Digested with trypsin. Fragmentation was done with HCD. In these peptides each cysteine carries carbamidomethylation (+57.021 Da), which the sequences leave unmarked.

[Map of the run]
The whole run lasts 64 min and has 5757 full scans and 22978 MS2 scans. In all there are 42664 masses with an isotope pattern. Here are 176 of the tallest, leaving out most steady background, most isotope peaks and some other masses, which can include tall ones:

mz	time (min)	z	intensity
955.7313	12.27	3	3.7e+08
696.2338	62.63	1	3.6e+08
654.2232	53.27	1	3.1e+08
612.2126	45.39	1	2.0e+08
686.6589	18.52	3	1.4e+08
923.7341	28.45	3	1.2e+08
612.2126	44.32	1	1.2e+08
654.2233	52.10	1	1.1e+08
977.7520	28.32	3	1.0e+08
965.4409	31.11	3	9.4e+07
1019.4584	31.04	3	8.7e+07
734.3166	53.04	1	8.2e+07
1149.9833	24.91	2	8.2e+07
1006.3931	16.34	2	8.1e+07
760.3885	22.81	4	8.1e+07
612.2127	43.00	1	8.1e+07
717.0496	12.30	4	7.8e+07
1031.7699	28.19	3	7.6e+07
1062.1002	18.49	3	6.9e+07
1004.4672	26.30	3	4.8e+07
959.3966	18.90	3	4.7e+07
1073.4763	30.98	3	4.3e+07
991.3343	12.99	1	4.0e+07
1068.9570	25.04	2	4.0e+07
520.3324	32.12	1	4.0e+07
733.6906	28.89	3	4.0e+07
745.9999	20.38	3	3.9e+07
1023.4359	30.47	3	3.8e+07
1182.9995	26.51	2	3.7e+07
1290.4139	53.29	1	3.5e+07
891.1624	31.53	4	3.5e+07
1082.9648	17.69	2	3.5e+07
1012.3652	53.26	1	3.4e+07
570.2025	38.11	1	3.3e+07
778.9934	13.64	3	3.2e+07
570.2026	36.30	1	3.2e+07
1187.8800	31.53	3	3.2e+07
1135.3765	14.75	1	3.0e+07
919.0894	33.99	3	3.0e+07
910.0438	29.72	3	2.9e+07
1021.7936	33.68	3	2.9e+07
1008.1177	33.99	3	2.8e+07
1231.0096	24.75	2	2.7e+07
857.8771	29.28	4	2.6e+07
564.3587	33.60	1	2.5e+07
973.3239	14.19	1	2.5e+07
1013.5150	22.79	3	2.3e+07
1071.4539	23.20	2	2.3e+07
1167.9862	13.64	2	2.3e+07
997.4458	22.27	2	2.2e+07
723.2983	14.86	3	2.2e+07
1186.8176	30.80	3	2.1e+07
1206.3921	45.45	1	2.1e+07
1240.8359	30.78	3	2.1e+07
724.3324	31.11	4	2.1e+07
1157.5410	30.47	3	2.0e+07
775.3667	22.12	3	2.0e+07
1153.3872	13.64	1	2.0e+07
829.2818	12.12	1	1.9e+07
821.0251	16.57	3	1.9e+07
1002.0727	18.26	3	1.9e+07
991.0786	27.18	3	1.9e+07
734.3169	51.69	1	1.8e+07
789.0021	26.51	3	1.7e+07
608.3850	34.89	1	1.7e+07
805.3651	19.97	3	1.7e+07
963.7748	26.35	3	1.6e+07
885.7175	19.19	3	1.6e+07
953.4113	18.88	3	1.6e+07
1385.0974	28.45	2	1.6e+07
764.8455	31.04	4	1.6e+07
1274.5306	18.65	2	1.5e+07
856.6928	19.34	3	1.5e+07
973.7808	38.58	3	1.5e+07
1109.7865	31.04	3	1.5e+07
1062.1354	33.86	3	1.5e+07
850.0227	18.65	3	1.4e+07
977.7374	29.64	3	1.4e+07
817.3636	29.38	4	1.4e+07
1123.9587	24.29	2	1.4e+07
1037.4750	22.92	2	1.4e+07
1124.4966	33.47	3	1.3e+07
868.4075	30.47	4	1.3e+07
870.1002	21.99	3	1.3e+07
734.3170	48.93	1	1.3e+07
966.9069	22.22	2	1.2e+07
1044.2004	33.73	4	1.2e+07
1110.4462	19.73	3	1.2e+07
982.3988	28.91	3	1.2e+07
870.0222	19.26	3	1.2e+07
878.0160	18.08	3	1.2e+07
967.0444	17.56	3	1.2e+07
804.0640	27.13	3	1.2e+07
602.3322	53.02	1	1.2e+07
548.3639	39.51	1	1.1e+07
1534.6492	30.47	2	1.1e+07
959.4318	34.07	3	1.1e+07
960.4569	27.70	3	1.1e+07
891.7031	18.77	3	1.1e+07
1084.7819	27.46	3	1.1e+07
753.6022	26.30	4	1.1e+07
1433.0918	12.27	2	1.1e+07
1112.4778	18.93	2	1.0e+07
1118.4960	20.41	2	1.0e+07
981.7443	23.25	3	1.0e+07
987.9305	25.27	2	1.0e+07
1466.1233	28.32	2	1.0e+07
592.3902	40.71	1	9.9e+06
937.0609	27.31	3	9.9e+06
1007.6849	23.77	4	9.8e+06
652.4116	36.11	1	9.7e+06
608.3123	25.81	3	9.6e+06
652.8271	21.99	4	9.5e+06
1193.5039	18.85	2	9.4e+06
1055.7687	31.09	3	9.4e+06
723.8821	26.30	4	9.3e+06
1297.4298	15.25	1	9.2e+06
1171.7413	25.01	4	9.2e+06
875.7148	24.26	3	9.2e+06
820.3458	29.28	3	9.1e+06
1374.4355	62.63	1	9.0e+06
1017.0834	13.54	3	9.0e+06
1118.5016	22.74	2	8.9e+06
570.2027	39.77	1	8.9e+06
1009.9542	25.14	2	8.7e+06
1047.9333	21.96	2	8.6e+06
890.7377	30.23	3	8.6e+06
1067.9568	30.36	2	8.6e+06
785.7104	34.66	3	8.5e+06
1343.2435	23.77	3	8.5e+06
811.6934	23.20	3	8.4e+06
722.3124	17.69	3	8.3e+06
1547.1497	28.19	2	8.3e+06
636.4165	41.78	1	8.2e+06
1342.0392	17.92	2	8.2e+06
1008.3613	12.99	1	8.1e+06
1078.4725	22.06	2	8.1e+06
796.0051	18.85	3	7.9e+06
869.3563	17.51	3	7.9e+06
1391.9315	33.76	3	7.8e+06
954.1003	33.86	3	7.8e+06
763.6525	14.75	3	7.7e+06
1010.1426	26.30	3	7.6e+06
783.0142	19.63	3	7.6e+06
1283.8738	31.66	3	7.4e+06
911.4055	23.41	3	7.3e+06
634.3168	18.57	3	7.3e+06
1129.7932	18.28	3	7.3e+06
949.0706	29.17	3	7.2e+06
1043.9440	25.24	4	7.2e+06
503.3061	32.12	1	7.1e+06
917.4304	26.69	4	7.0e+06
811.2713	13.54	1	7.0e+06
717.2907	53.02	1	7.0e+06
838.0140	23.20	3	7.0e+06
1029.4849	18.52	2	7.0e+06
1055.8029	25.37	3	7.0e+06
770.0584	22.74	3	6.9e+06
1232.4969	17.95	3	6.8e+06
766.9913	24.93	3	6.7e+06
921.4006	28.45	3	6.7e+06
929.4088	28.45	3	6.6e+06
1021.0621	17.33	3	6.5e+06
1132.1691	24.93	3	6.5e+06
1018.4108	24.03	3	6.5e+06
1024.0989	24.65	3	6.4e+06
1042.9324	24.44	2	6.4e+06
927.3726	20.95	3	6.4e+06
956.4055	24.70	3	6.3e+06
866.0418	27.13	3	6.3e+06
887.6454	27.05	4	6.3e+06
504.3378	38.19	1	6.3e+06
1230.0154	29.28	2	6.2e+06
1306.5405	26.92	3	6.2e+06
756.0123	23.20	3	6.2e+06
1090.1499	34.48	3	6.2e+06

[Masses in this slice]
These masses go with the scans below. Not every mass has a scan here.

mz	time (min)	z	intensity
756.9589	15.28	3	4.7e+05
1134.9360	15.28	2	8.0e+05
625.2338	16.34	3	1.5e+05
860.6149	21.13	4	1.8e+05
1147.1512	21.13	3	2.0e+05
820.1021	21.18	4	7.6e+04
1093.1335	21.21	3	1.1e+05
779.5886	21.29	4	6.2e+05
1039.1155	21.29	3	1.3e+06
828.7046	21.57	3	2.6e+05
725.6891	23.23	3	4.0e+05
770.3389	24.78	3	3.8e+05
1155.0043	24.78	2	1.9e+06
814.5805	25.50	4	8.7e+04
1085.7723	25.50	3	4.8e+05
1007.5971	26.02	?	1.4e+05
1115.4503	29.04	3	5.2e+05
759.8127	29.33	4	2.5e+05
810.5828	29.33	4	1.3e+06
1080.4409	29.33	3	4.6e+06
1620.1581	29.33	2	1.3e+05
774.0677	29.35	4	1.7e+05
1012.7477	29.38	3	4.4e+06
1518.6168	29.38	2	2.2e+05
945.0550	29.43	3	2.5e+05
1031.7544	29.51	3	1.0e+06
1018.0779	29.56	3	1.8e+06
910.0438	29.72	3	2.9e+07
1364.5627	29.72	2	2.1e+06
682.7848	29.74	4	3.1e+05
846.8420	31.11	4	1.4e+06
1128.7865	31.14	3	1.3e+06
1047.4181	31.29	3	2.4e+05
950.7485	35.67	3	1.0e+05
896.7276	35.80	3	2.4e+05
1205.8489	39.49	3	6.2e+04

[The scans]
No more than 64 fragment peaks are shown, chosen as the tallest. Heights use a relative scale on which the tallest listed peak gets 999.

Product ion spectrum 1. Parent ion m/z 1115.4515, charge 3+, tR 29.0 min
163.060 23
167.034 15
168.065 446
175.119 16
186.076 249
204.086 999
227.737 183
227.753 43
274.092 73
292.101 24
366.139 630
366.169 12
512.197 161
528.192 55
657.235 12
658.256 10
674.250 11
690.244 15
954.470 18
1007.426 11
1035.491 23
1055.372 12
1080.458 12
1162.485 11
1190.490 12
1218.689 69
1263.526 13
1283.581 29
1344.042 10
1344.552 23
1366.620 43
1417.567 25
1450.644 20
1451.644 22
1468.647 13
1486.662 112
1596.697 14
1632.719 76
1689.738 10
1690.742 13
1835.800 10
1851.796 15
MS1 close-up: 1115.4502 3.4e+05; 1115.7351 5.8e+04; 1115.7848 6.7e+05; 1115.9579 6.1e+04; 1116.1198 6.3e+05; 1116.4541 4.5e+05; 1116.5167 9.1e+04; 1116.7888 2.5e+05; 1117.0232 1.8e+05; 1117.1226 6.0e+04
Assignment: not identified

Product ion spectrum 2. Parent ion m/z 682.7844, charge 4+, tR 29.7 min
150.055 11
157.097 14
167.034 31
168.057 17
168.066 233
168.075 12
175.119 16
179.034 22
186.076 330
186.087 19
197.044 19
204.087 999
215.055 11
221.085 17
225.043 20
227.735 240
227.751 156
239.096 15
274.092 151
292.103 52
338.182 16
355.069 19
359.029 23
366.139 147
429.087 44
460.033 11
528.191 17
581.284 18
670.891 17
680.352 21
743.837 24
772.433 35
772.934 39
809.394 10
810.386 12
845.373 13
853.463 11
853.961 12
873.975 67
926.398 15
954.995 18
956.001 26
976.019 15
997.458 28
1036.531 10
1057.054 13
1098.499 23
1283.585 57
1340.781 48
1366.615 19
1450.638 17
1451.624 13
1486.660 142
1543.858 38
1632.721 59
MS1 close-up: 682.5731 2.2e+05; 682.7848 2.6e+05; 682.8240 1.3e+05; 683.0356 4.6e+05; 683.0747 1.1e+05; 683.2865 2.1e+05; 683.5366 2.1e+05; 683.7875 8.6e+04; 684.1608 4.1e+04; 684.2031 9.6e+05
Assignment: NATGMEVGWYR carrying about 1445 Da of N-glycan of unsettled composition
Match confidence: 90%
Matched peaks: int VG = 157.097; oxonium HexNAc-2H2O = 168.066; b2-H2O = 168.075; y1 = 175.119; oxonium HexNAc-H2O = 186.076; b2 = 186.087; oxonium HexNAc = 204.087; y2 = 338.182; oxonium HexHexNAc = 366.139; oxonium Hex2HexNAc = 528.191; y4 = 581.284; y5 = 680.352; Y1^2 = 743.837; y6 = 809.394; Y2^2 = 845.373; Y3^2 = 926.398; y8 = 997.458; y9 = 1098.499; Y0 = 1283.585; Y1 = 1486.660; Y1+Fuc = 1632.721

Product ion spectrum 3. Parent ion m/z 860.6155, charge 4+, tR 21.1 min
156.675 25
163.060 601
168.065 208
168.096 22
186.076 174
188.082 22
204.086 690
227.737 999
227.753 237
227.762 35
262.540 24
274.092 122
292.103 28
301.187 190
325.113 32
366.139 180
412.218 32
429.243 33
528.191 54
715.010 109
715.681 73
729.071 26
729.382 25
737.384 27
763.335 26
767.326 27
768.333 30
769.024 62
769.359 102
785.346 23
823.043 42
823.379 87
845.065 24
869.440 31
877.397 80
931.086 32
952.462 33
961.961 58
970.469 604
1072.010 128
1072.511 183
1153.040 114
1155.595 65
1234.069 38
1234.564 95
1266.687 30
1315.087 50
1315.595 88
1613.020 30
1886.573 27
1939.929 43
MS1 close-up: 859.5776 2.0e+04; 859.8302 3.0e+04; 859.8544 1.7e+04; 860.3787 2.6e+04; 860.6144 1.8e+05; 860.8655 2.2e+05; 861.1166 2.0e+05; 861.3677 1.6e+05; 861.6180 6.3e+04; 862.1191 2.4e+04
Assignment: TANHSAPSLENSVQPGK plus an N-glycan near 1703 Da; its composition is open
Match confidence: 90%
Matched peaks: oxonium HexNAc-2H2O = 168.065; oxonium HexNAc-H2O = 186.076; oxonium HexNAc = 204.086; y3 = 301.187; oxonium HexHexNAc = 366.139; y4-NH3 = 412.218; y4 = 429.243; oxonium Hex2HexNAc = 528.191; Y2^3 = 715.010; y7 = 729.382; Y3^3 = 769.024; Y3^3 M+1 = 769.359; Y4^3 = 823.043; Y4^3 M+1 = 823.379; Y1^2 = 970.469; Y2^2 = 1072.010; Y2^2 M+1 = 1072.511; Y3^2 = 1153.040; y11 = 1155.595; Y4^2 = 1234.069; Y4^2 M+1 = 1234.564; Y5^2 = 1315.087; Y5^2 M+1 = 1315.595; Y1 = 1939.929

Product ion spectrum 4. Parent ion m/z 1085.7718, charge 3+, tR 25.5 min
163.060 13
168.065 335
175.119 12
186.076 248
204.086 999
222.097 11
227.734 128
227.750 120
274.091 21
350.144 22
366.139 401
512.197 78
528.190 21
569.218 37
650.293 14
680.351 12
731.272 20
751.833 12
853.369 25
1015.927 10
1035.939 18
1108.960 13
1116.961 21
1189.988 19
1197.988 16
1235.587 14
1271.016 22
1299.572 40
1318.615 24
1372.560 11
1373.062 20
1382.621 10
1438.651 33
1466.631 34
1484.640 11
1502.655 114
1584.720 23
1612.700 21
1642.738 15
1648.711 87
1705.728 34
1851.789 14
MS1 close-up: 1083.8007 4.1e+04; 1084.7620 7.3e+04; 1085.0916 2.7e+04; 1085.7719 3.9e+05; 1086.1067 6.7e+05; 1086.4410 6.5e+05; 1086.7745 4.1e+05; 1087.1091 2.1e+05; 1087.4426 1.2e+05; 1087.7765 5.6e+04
Assignment: NATGM(ox)EVGWYR with an N-glycan of about 1956 Da, composition not settled
Match confidence: 90%
Matched peaks: oxonium HexNAc-2H2O = 168.065; y1 = 175.119; oxonium HexNAc-H2O = 186.076; oxonium HexNAc = 204.086; oxonium HexHexNAc = 366.139; oxonium HexHexNAcFuc = 512.197; oxonium Hex2HexNAc = 528.190; Y0^2 = 650.293; y5 = 680.351; Y1^2 = 751.833; Y2^2 = 853.369; Y0 = 1299.572; Y1 = 1502.655; Y1+Fuc = 1648.711; Y2 = 1705.728; Y2+Fuc = 1851.789

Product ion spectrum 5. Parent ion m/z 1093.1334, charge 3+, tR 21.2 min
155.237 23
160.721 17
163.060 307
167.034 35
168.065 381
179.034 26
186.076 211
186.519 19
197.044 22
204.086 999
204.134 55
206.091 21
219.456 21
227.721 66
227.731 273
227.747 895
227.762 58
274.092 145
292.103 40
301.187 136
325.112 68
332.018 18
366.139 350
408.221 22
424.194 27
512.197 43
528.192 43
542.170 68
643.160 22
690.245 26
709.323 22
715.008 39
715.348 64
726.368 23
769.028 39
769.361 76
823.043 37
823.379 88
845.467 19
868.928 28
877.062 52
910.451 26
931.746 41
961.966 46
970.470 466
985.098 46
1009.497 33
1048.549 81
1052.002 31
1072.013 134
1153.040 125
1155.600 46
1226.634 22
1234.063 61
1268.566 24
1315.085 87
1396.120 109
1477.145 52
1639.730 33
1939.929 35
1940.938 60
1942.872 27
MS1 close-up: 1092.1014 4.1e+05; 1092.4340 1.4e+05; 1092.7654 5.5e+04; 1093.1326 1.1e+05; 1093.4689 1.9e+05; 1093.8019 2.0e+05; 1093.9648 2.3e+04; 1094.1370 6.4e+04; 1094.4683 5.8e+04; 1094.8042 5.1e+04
Assignment: TANHSAPSLENSVQPGK plus an N-glycan near 1541 Da; its composition is open
Match confidence: 90%
Matched peaks: oxonium HexNAc-2H2O = 168.065; oxonium HexNAc-H2O = 186.076; oxonium HexNAc = 204.086; y2 = 204.134; y3 = 301.187; oxonium HexHexNAc = 366.139; b4 = 424.194; oxonium Hex2HexNAc = 528.192; Y2^3 = 715.008; Y2^3 M+1 = 715.348; Y3^3 = 769.028; Y3^3 M+1 = 769.361; Y4^3 = 823.043; Y4^3 M+1 = 823.379; Y0^2 = 868.928; Y5^3 = 877.062; Y1^2 = 970.470; Y2^2 = 1072.013; Y3^2 = 1153.040; y11 = 1155.600; y12 = 1226.634; Y4^2 = 1234.063; Y5^2 = 1315.085; Y1 = 1939.929; Y1 M+1 = 1940.938

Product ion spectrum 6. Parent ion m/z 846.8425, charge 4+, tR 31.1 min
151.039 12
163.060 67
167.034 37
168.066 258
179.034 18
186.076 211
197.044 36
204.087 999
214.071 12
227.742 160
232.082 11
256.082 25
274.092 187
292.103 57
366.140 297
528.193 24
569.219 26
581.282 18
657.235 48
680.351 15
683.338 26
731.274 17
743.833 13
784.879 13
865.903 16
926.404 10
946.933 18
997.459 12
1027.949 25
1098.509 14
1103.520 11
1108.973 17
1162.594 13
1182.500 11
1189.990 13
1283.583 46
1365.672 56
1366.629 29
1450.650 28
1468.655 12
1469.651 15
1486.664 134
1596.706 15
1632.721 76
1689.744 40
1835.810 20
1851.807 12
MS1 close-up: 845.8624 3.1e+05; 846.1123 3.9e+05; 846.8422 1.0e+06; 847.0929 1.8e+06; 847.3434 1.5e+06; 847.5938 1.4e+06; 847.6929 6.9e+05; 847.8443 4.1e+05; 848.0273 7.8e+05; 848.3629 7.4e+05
Assignment: N(HexNAc5Hex4Fuc1NeuAc1)ATGMEVGWYR
Match confidence: 90%
Matched peaks: oxonium HexNAc-2H2O = 168.066; oxonium HexNAc-H2O = 186.076; oxonium HexNAc = 204.087; oxonium NeuAc-H2O = 274.092; oxonium NeuAc = 292.103; oxonium HexHexNAc = 366.140; oxonium Hex2HexNAc = 528.193; y4 = 581.282; oxonium HexHexNAcNeuAc = 657.235; y5 = 680.351; Y1^2 = 743.833; Y3^2 = 926.404; y8 = 997.459; y9 = 1098.509; Y0 = 1283.583; Y1 = 1486.664; Y1+Fuc = 1632.721; Y2 = 1689.744; Y2+Fuc = 1835.810; Y3 = 1851.807

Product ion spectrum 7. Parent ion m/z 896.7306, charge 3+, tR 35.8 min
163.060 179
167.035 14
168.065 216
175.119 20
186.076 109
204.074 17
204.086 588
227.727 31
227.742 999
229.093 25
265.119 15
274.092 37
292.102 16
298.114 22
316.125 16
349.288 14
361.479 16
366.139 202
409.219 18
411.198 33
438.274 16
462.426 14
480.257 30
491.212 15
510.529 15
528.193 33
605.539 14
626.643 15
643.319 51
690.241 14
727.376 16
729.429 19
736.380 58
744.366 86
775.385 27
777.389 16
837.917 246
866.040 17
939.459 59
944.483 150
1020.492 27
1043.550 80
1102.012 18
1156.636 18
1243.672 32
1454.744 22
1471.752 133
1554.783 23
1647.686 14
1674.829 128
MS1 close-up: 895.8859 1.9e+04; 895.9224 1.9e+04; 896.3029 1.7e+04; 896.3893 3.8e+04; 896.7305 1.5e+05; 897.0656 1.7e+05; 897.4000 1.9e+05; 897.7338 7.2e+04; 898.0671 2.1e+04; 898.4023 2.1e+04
Assignment: NNSLVSLTYASFR carrying about 1216 Da of N-glycan of unsettled composition
Match confidence: 90%
Matched peaks: oxonium HexNAc-2H2O = 168.065; y1 = 175.119; oxonium HexNAc-H2O = 186.076; oxonium HexNAc = 204.086; b2 = 229.093; int TY = 265.119; b3-H2O = 298.114; b3 = 316.125; oxonium HexHexNAc = 366.139; y3 = 409.219; b4-H2O = 411.198; y4 = 480.257; oxonium Hex2HexNAc = 528.193; Y2^3 = 626.643; y5 = 643.319; Y0^2 = 736.380; y6 = 744.366; Y1^2 = 837.917; Y2^2 = 939.459; y8 = 944.483; Y3^2 = 1020.492; y9 = 1043.550; y10 = 1156.636; y11 = 1243.672; Y0 = 1471.752; Y1 = 1674.829

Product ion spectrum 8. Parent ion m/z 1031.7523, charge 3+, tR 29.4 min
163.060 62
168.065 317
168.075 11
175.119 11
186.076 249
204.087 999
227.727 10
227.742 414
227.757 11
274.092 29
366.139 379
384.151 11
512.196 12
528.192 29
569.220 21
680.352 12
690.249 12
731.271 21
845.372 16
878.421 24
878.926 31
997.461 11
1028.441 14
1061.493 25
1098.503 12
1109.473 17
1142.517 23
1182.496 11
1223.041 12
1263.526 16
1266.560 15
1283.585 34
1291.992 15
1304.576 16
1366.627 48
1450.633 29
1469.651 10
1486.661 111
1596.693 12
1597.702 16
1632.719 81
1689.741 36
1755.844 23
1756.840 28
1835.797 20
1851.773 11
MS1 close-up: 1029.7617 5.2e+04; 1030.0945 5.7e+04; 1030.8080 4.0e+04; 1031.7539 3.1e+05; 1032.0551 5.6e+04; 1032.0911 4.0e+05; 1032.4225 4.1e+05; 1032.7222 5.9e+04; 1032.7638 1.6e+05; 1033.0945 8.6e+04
Assignment: N(HexNAc5Hex4Fuc1)ATGMEVGWYR
Match confidence: 90%
Matched peaks: oxonium HexNAc-2H2O = 168.065; b2-H2O = 168.075; y1 = 175.119; oxonium HexNAc-H2O = 186.076; oxonium HexNAc = 204.087; oxonium HexHexNAc = 366.139; oxonium HexHexNAcFuc = 512.196; oxonium Hex2HexNAc = 528.192; y5 = 680.352; Y2^2 = 845.372; y8 = 997.461; y9 = 1098.503; b10 = 1109.473; Y0 = 1283.585; Y1 = 1486.661; Y1+Fuc = 1632.719; Y2 = 1689.741; Y2+Fuc = 1835.797

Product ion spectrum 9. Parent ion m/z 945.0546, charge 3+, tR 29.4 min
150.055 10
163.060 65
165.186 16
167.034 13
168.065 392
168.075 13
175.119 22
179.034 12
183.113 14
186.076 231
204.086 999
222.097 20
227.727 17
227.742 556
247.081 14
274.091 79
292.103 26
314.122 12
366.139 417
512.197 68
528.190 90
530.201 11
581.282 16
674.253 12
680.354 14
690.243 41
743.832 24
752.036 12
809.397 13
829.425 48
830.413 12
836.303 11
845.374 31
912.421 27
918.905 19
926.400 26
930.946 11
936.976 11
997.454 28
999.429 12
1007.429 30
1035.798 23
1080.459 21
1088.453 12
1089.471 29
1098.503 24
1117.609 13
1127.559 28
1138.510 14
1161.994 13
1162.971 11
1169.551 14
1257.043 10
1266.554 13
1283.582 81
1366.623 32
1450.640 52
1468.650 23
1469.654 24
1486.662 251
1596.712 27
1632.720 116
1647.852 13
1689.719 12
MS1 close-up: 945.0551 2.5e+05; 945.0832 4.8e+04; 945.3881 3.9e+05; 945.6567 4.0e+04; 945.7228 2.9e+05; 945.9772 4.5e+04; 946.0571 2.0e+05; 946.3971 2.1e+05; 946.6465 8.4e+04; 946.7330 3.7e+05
Assignment: NATGMEVGWYR plus an N-glycan near 1550 Da; its composition is open
Match confidence: 90%
Matched peaks: oxonium HexNAc-2H2O = 168.065; b2-H2O = 168.075; y1 = 175.119; oxonium HexNAc-H2O = 186.076; oxonium HexNAc = 204.086; oxonium HexHexNAc = 366.139; oxonium HexHexNAcFuc = 512.197; oxonium Hex2HexNAc = 528.190; y4 = 581.282; y5 = 680.354; Y1^2 = 743.832; y6 = 809.397; Y2^2 = 845.374; Y3^2 = 926.400; y8 = 997.454; Y4^2 = 1007.429; Y5^2 = 1088.453; y9 = 1098.503; y10 = 1169.551; Y0 = 1283.582; Y1 = 1486.662; Y1+Fuc = 1632.720

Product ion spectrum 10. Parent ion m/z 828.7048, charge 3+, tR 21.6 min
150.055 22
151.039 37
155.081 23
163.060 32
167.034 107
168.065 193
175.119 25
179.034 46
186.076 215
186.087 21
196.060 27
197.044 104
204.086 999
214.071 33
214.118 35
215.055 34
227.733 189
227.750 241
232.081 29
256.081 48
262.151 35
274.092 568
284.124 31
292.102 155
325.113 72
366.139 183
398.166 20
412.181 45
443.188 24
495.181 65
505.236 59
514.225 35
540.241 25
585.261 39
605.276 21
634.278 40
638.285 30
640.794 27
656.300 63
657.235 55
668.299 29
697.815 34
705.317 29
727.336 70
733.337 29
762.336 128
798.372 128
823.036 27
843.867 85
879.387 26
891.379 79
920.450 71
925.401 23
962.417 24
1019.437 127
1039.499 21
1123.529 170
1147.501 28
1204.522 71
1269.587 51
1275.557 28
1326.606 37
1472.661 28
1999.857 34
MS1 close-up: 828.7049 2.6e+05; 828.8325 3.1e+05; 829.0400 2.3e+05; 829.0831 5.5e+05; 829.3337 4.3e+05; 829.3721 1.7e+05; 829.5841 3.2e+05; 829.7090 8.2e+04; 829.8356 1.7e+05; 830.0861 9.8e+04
Assignment: AAAAGGDAAAAPGEQAGGAGAEGAEGGESR
Match confidence: 99%
Matched peaks: y1 = 175.119; int AGG = 186.087; b3 = 214.118; y2 = 262.151; int PGE = 284.124; int PGEQ = 412.181; y5 = 505.236; b7 = 514.225; int PGEQAG = 540.241; b8 = 585.261; y6 = 634.278; y15^2 = 638.285; b9 = 656.300; y7 = 705.317; b10 = 727.336; y8 = 762.336; b11 = 798.372; precursor-NH3^3 = 823.036; y19^2 = 843.867; y20^2 = 879.387; y9 = 891.379; y10 = 962.417; y11 = 1019.437; y13 = 1147.501; y14 = 1204.522; y15 = 1275.557

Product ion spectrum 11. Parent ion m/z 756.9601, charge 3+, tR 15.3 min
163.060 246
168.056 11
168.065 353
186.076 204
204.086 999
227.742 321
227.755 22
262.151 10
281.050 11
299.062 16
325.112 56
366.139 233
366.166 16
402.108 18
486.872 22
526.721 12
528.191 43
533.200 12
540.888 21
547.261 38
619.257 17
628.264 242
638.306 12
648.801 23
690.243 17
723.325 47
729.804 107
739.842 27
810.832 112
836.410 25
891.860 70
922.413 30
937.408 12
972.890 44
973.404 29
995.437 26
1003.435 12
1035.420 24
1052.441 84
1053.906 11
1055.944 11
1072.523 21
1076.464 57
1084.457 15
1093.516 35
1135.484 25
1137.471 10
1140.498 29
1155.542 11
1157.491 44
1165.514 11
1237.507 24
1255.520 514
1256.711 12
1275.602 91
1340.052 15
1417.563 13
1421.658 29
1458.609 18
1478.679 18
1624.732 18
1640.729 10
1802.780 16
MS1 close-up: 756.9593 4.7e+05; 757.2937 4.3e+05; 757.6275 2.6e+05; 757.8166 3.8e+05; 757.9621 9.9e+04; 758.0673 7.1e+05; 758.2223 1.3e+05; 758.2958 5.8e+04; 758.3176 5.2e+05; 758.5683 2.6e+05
Assignment: DGSCIGN(HexNAc2Hex5)SSR
Match confidence: 90%
Matched peaks: oxonium HexNAc-2H2O = 168.065; oxonium HexNAc-H2O = 186.076; oxonium HexNAc = 204.086; y2 = 262.151; oxonium HexHexNAc = 366.139; b4-H2O = 402.108; Y2^3 = 486.872; Y0^2 = 526.721; oxonium Hex2HexNAc = 528.191; b5 = 533.200; Y3^3 = 540.888; Y1^2 = 628.264; Y2^2 = 729.804; Y3^2 = 810.832; Y4^2 = 891.860; y9 = 937.408; Y5^2 = 972.890; Y0 = 1052.441; Y1 = 1255.520; Y2 = 1458.609

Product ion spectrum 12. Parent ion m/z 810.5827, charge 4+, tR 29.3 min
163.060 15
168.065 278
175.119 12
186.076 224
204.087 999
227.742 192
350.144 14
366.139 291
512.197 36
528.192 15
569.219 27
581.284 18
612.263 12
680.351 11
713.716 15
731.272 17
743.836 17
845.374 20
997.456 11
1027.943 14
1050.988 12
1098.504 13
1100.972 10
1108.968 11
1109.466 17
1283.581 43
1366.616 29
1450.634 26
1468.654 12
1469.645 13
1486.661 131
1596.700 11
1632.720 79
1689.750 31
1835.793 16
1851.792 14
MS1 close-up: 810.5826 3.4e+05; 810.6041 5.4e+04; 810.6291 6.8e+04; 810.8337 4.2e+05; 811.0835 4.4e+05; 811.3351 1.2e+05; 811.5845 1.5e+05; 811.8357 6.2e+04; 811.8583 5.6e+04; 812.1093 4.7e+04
Assignment: NATGMEVGWYR with an N-glycan of about 1956 Da, composition not settled
Match confidence: 90%
Matched peaks: oxonium HexNAc-2H2O = 168.065; y1 = 175.119; oxonium HexNAc-H2O = 186.076; oxonium HexNAc = 204.087; oxonium HexHexNAc = 366.139; oxonium HexHexNAcFuc = 512.197; oxonium Hex2HexNAc = 528.192; y4 = 581.284; y5 = 680.351; Y1^2 = 743.836; Y2^2 = 845.374; y8 = 997.456; y9 = 1098.504; b10 = 1109.466; Y0 = 1283.581; Y1 = 1486.661; Y1+Fuc = 1632.720; Y2 = 1689.750; Y2+Fuc = 1835.793; Y3 = 1851.792

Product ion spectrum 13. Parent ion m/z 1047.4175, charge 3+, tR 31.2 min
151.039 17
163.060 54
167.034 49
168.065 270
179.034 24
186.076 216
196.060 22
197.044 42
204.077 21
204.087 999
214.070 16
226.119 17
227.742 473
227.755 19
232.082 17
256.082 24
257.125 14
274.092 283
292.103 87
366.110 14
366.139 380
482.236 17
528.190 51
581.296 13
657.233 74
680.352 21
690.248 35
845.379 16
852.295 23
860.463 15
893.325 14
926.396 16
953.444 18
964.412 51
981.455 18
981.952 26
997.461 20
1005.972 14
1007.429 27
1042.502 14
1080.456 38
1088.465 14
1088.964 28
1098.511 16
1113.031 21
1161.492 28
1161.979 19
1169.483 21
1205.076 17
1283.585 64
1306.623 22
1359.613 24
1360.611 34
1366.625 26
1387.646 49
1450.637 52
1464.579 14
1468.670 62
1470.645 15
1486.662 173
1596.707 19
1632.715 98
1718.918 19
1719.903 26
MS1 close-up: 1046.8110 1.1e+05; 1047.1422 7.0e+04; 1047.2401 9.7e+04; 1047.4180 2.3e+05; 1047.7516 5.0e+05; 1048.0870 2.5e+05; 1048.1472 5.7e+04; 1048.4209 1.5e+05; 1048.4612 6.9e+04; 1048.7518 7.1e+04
Assignment: N(HexNAc3Hex5Fuc1NeuAc1)ATGMEVGWYR
Match confidence: 90%
Matched peaks: oxonium HexNAc-2H2O = 168.065; oxonium HexNAc-H2O = 186.076; oxonium HexNAc = 204.087; oxonium NeuAc-H2O = 274.092; oxonium NeuAc = 292.103; oxonium HexHexNAc = 366.139; oxonium Hex2HexNAc = 528.190; oxonium HexHexNAcNeuAc = 657.233; y5 = 680.352; Y2^2 = 845.379; Y3^2 = 926.396; y8 = 997.461; Y4^2 = 1007.429; Y5^2 = 1088.465; Y5^2 M+1 = 1088.964; y9 = 1098.511; Y0 = 1283.585; Y1 = 1486.662; Y1+Fuc = 1632.715

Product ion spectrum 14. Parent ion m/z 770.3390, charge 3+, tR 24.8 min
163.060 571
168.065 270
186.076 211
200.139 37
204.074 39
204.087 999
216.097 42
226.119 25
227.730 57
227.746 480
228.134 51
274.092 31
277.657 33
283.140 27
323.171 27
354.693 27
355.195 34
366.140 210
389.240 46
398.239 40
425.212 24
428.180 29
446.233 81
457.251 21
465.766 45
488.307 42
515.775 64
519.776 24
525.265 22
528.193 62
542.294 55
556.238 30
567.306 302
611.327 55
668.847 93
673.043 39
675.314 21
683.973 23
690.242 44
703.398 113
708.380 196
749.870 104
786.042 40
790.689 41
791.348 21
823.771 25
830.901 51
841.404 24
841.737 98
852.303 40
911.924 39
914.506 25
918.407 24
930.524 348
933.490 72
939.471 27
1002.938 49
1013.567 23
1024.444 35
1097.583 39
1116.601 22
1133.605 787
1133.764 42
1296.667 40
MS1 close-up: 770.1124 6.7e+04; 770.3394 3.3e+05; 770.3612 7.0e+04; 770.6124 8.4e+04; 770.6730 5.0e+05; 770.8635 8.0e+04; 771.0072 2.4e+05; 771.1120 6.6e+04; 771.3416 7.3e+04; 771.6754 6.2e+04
Assignment: N(HexNAc2Hex6)ISQVLEK
Match confidence: 90%
Matched peaks: oxonium HexNAc-2H2O = 168.065; oxonium HexNAc-H2O = 186.076; a2 = 200.139; oxonium HexNAc = 204.087; int SQ = 216.097; b2 = 228.134; oxonium HexHexNAc = 366.140; y3 = 389.240; b4-H2O = 425.212; Y2^3 = 446.233; Y0^2 = 465.766; y4 = 488.307; b5-NH3 = 525.265; oxonium Hex2HexNAc = 528.193; b5 = 542.294; Y1^2 = 567.306; Y2^2 = 668.847; y6 = 703.398; Y3^2 = 749.870; Y4^2 = 830.901; Y5^2 = 911.924; Y0 = 930.524; Y1 = 1133.605

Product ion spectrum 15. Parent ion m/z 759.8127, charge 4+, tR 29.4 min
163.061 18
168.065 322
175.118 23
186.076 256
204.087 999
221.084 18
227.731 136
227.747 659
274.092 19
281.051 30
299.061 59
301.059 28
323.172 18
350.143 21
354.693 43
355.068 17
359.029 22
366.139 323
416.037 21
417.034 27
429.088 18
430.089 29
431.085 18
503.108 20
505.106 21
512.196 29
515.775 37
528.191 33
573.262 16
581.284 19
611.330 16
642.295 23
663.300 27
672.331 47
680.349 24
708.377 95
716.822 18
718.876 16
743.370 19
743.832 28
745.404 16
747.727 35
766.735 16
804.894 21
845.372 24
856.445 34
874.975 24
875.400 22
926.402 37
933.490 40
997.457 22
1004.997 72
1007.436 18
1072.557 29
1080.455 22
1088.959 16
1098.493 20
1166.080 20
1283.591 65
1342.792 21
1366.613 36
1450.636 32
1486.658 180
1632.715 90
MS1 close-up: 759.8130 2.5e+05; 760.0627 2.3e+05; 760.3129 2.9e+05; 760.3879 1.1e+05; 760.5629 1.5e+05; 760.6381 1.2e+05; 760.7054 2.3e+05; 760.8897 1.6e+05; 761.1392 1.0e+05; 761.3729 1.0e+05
Assignment: NATGMEVGWYR, glycosylated (about 1753 Da of glycan, composition uncertain)
Match confidence: 90%
Matched peaks: oxonium HexNAc-2H2O = 168.065; y1 = 175.118; oxonium HexNAc-H2O = 186.076; oxonium HexNAc = 204.087; oxonium HexHexNAc = 366.139; oxonium HexHexNAcFuc = 512.196; oxonium Hex2HexNAc = 528.191; y4 = 581.284; Y0^2 = 642.295; y5 = 680.349; Y1^2 = 743.832; Y2^2 = 845.372; Y3^2 = 926.402; y8 = 997.457; Y4^2 = 1007.436; y9 = 1098.493; Y0 = 1283.591; Y1 = 1486.658; Y1+Fuc = 1632.715

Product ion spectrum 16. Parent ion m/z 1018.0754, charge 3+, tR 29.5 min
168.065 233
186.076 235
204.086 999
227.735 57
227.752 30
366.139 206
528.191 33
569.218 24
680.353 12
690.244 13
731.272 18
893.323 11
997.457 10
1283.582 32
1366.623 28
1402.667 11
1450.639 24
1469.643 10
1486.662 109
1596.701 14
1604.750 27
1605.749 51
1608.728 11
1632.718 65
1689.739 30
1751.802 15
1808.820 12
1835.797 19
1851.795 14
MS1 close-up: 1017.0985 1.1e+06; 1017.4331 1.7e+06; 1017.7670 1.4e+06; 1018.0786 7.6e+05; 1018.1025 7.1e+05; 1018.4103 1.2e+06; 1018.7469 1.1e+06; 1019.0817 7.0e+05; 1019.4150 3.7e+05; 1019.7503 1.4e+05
Assignment: N(HexNAc4Hex5Fuc1)ATGMEVGWYR
Match confidence: 90%
Matched peaks: oxonium HexNAc-2H2O = 168.065; oxonium HexNAc-H2O = 186.076; oxonium HexNAc = 204.086; oxonium HexHexNAc = 366.139; oxonium Hex2HexNAc = 528.191; y5 = 680.353; y8 = 997.457; Y0 = 1283.582; Y1 = 1486.662; Y1+Fuc = 1632.718; Y2 = 1689.739; Y2+Fuc = 1835.797; Y3 = 1851.795

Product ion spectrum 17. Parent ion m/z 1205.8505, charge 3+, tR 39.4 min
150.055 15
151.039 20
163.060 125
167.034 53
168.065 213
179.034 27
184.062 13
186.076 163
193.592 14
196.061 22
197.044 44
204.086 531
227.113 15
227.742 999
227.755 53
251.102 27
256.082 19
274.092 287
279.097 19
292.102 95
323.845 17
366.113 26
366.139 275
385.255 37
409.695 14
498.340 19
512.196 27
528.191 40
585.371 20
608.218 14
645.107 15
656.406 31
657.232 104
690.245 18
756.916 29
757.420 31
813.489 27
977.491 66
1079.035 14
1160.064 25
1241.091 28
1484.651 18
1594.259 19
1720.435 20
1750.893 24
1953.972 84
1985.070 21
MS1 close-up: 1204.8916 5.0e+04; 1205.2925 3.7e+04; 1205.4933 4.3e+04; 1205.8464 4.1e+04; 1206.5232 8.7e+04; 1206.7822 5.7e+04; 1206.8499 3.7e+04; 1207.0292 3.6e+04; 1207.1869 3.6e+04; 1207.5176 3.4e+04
Assignment: DYYPINESLASLPLR, glycosylated (about 1865 Da of glycan, composition uncertain)
Match confidence: 90%
Matched peaks: oxonium HexNAc-2H2O = 168.065; oxonium HexNAc-H2O = 186.076; oxonium HexNAc = 204.086; a2 = 251.102; b2 = 279.097; oxonium HexHexNAc = 366.139; y3 = 385.255; y4 = 498.340; oxonium Hex2HexNAc = 528.191; y5 = 585.371; y6 = 656.406; Y1^2 = 977.491; Y2^2 = 1079.035; Y3^2 = 1160.064; Y4^2 = 1241.091; Y0 = 1750.893; Y1 = 1953.972

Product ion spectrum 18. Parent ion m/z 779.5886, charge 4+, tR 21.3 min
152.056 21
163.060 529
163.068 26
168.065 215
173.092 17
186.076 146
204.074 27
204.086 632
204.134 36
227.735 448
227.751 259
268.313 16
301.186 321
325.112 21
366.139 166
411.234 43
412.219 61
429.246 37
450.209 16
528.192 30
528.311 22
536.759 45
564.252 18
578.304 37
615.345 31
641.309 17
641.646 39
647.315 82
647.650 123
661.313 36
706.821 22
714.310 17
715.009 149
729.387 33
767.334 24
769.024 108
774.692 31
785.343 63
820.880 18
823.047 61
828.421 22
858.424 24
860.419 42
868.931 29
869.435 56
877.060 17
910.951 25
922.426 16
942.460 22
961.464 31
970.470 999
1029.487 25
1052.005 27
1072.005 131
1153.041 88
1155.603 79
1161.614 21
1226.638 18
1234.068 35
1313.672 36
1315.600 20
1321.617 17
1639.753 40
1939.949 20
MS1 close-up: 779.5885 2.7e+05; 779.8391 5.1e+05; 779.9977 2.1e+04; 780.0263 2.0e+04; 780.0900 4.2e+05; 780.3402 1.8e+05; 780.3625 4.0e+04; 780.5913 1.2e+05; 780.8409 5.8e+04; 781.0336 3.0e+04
Assignment: TAN(HexNAc2Hex6)HSAPSLENSVQPGK
Match confidence: 90%
Matched peaks: oxonium HexNAc-2H2O = 168.065; b2 = 173.092; oxonium HexNAc-H2O = 186.076; oxonium HexNAc = 204.086; y2 = 204.134; y3 = 301.186; oxonium HexHexNAc = 366.139; y4-H2O = 411.234; y4-NH3 = 412.219; y4 = 429.246; oxonium Hex2HexNAc = 528.192; y5 = 528.311; b6-H2O = 564.252; y11^2 = 578.304; y6 = 615.345; Y1^3 = 647.315; Y1^3 M+1 = 647.650; Y2^3 = 715.009; y7 = 729.387; Y3^3 = 769.024; Y4^3 = 823.047; y8 = 858.424; Y0^2 = 868.931; Y0^2 M+1 = 869.435; Y5^3 = 877.060; Y1^2 = 970.470; Y2^2 = 1072.005; Y3^2 = 1153.041; y11 = 1155.603; y12 = 1226.638; Y4^2 = 1234.068; y13 = 1313.672; Y1 = 1939.949

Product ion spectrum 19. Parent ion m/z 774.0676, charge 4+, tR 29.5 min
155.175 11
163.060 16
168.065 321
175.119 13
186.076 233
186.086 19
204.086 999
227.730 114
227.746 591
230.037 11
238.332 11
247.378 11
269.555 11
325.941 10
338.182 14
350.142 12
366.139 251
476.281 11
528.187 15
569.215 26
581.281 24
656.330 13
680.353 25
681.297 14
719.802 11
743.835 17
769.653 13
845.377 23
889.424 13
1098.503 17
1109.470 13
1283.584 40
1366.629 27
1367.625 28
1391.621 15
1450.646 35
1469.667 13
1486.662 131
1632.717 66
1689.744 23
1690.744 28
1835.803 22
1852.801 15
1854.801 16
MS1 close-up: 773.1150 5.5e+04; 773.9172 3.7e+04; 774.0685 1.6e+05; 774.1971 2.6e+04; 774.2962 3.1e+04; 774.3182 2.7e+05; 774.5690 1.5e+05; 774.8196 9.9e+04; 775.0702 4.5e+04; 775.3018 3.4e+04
Assignment: N(HexNAc5Hex4Fuc1)ATGMEVGWYR
Match confidence: 90%
Matched peaks: oxonium HexNAc-2H2O = 168.065; y1 = 175.119; oxonium HexNAc-H2O = 186.076; b2 = 186.086; oxonium HexNAc = 204.086; y2 = 338.182; oxonium HexHexNAc = 366.139; oxonium Hex2HexNAc = 528.187; y4 = 581.281; y5 = 680.353; Y1^2 = 743.835; Y2^2 = 845.377; y9 = 1098.503; b10 = 1109.470; Y0 = 1283.584; Y1 = 1486.662; Y1+Fuc = 1632.717; Y2 = 1689.744; Y2 M+1 = 1690.744; Y2+Fuc = 1835.803

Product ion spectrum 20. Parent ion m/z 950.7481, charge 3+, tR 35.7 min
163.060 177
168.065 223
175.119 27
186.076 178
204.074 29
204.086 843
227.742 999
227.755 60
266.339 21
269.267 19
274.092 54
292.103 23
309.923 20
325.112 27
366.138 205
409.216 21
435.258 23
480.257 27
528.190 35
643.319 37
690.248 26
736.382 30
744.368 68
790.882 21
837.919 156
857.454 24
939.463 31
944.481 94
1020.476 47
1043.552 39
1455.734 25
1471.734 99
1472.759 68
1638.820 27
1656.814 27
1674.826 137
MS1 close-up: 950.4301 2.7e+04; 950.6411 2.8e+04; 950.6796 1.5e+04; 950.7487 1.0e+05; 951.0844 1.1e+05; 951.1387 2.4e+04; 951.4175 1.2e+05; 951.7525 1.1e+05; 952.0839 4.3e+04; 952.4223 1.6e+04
Assignment: NNSLVSLTYASFR plus an N-glycan near 1378 Da; its composition is open
Match confidence: 90%
Matched peaks: oxonium HexNAc-2H2O = 168.065; y1 = 175.119; oxonium HexNAc-H2O = 186.076; oxonium HexNAc = 204.086; oxonium HexHexNAc = 366.138; y3 = 409.216; y4 = 480.257; oxonium Hex2HexNAc = 528.190; y5 = 643.319; Y0^2 = 736.382; y6 = 744.368; Y1^2 = 837.919; y7 = 857.454; Y2^2 = 939.463; y8 = 944.481; Y3^2 = 1020.476; y9 = 1043.552; Y1 = 1674.826

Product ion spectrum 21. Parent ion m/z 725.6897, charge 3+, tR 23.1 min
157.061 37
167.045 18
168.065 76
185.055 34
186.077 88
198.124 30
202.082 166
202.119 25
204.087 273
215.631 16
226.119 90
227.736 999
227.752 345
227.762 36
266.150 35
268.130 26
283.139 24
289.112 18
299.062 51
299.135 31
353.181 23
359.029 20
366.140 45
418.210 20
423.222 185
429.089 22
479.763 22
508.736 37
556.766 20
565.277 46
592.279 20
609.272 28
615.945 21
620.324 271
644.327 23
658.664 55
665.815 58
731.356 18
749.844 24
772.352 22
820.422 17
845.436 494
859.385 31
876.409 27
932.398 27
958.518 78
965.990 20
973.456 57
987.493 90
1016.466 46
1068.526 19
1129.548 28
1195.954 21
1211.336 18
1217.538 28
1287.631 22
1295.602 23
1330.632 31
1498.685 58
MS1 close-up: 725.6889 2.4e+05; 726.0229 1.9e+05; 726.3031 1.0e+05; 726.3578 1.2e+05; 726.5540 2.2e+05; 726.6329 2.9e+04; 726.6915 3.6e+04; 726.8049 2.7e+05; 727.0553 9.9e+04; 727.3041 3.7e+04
Assignment: RSSSMSYVDGFIGTWPKEK
Match confidence: 60%
Alternative assignments: other (prob. 40%)
Matched peaks: b4 = 418.210; y7^2 = 423.222; y8^2 = 479.763; b11^2 = 609.272; b12^2 = 665.815; y7 = 845.436; y8 = 958.518; b11 = 1217.538; b12 = 1330.632

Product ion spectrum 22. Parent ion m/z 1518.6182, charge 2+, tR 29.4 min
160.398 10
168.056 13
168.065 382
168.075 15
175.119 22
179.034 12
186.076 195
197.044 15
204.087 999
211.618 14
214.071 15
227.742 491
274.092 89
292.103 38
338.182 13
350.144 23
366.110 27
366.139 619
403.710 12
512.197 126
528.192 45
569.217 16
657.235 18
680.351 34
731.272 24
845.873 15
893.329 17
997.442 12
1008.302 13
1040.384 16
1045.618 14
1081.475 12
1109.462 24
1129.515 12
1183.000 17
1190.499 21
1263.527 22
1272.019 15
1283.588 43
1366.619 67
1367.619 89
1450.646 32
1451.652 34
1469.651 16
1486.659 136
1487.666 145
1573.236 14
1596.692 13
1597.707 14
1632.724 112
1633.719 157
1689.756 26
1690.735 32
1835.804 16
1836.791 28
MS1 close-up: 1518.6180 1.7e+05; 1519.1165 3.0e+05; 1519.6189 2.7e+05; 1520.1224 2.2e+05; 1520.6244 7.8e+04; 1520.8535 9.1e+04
Assignment: NATGMEVGWYR plus an N-glycan near 1753 Da; its composition is open
Match confidence: 90%
Matched peaks: oxonium HexNAc-2H2O = 168.065; b2-H2O = 168.075; y1 = 175.119; oxonium HexNAc-H2O = 186.076; oxonium HexNAc = 204.087; y2 = 338.182; oxonium HexHexNAc = 366.139; oxonium HexHexNAcFuc = 512.197; oxonium Hex2HexNAc = 528.192; y5 = 680.351; y9-NH3 = 1081.475; b10 = 1109.462; Y0 = 1283.588; Y1 = 1486.659; Y1 M+1 = 1487.666; Y1+Fuc = 1632.724; Y1+Fuc M+1 = 1633.719; Y2+Fuc = 1835.804

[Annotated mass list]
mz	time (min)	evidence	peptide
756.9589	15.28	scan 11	DGSCIGN(HexNAc2Hex5)SSR
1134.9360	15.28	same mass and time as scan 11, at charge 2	DGSCIGN(HexNAc2Hex5)SSR
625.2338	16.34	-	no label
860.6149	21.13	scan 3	TANHSAPSLENSVQPGK carrying about 1703 Da of N-glycan of unsettled composition
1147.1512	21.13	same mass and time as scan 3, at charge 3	TANHSAPSLENSVQPGK with an N-glycan of about 1703 Da, composition not settled
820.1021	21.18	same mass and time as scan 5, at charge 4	TANHSAPSLENSVQPGK with an N-glycan of about 1541 Da, composition not settled
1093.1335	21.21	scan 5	TANHSAPSLENSVQPGK plus an N-glycan near 1541 Da; its composition is open
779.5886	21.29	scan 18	TAN(HexNAc2Hex6)HSAPSLENSVQPGK
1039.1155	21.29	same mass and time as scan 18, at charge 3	TAN(HexNAc2Hex6)HSAPSLENSVQPGK
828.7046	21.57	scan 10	AAAAGGDAAAAPGEQAGGAGAEGAEGGESR
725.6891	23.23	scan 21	RSSSMSYVDGFIGTWPKEK (uncertain)
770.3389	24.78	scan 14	N(HexNAc2Hex6)ISQVLEK
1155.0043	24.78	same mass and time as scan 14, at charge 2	N(HexNAc2Hex6)ISQVLEK
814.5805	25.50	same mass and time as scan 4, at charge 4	NATGM(ox)EVGWYR carrying about 1956 Da of N-glycan of unsettled composition
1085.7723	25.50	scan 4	NATGM(ox)EVGWYR, glycosylated (about 1956 Da of glycan, composition uncertain)
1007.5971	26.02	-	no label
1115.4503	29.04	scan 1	no label
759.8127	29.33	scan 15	NATGMEVGWYR with an N-glycan of about 1753 Da, composition not settled
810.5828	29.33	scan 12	NATGMEVGWYR plus an N-glycan near 1956 Da; its composition is open
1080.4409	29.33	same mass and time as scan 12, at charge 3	NATGMEVGWYR with an N-glycan of about 1956 Da, composition not settled
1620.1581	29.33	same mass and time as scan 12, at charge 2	NATGMEVGWYR plus an N-glycan near 1956 Da; its composition is open
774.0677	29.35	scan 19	N(HexNAc5Hex4Fuc1)ATGMEVGWYR
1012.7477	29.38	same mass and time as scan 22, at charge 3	NATGMEVGWYR with an N-glycan of about 1753 Da, composition not settled
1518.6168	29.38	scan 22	NATGMEVGWYR, glycosylated (about 1753 Da of glycan, composition uncertain)
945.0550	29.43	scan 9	NATGMEVGWYR, glycosylated (about 1550 Da of glycan, composition uncertain)
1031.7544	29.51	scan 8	N(HexNAc5Hex4Fuc1)ATGMEVGWYR
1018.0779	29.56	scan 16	N(HexNAc4Hex5Fuc1)ATGMEVGWYR
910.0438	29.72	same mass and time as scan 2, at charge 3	NATGMEVGWYR with an N-glycan of about 1445 Da, composition not settled
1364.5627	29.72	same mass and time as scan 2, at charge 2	NATGMEVGWYR with an N-glycan of about 1445 Da, composition not settled
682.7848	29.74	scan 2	NATGMEVGWYR with an N-glycan of about 1445 Da, composition not settled
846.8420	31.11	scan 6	N(HexNAc5Hex4Fuc1NeuAc1)ATGMEVGWYR
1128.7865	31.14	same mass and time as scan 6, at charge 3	N(HexNAc5Hex4Fuc1NeuAc1)ATGMEVGWYR
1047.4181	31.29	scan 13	N(HexNAc3Hex5Fuc1NeuAc1)ATGMEVGWYR
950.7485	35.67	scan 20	NNSLVSLTYASFR with an N-glycan of about 1378 Da, composition not settled
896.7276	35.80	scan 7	NNSLVSLTYASFR plus an N-glycan near 1216 Da; its composition is open
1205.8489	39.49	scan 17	DYYPINESLASLPLR, glycosylated (about 1865 Da of glycan, composition uncertain)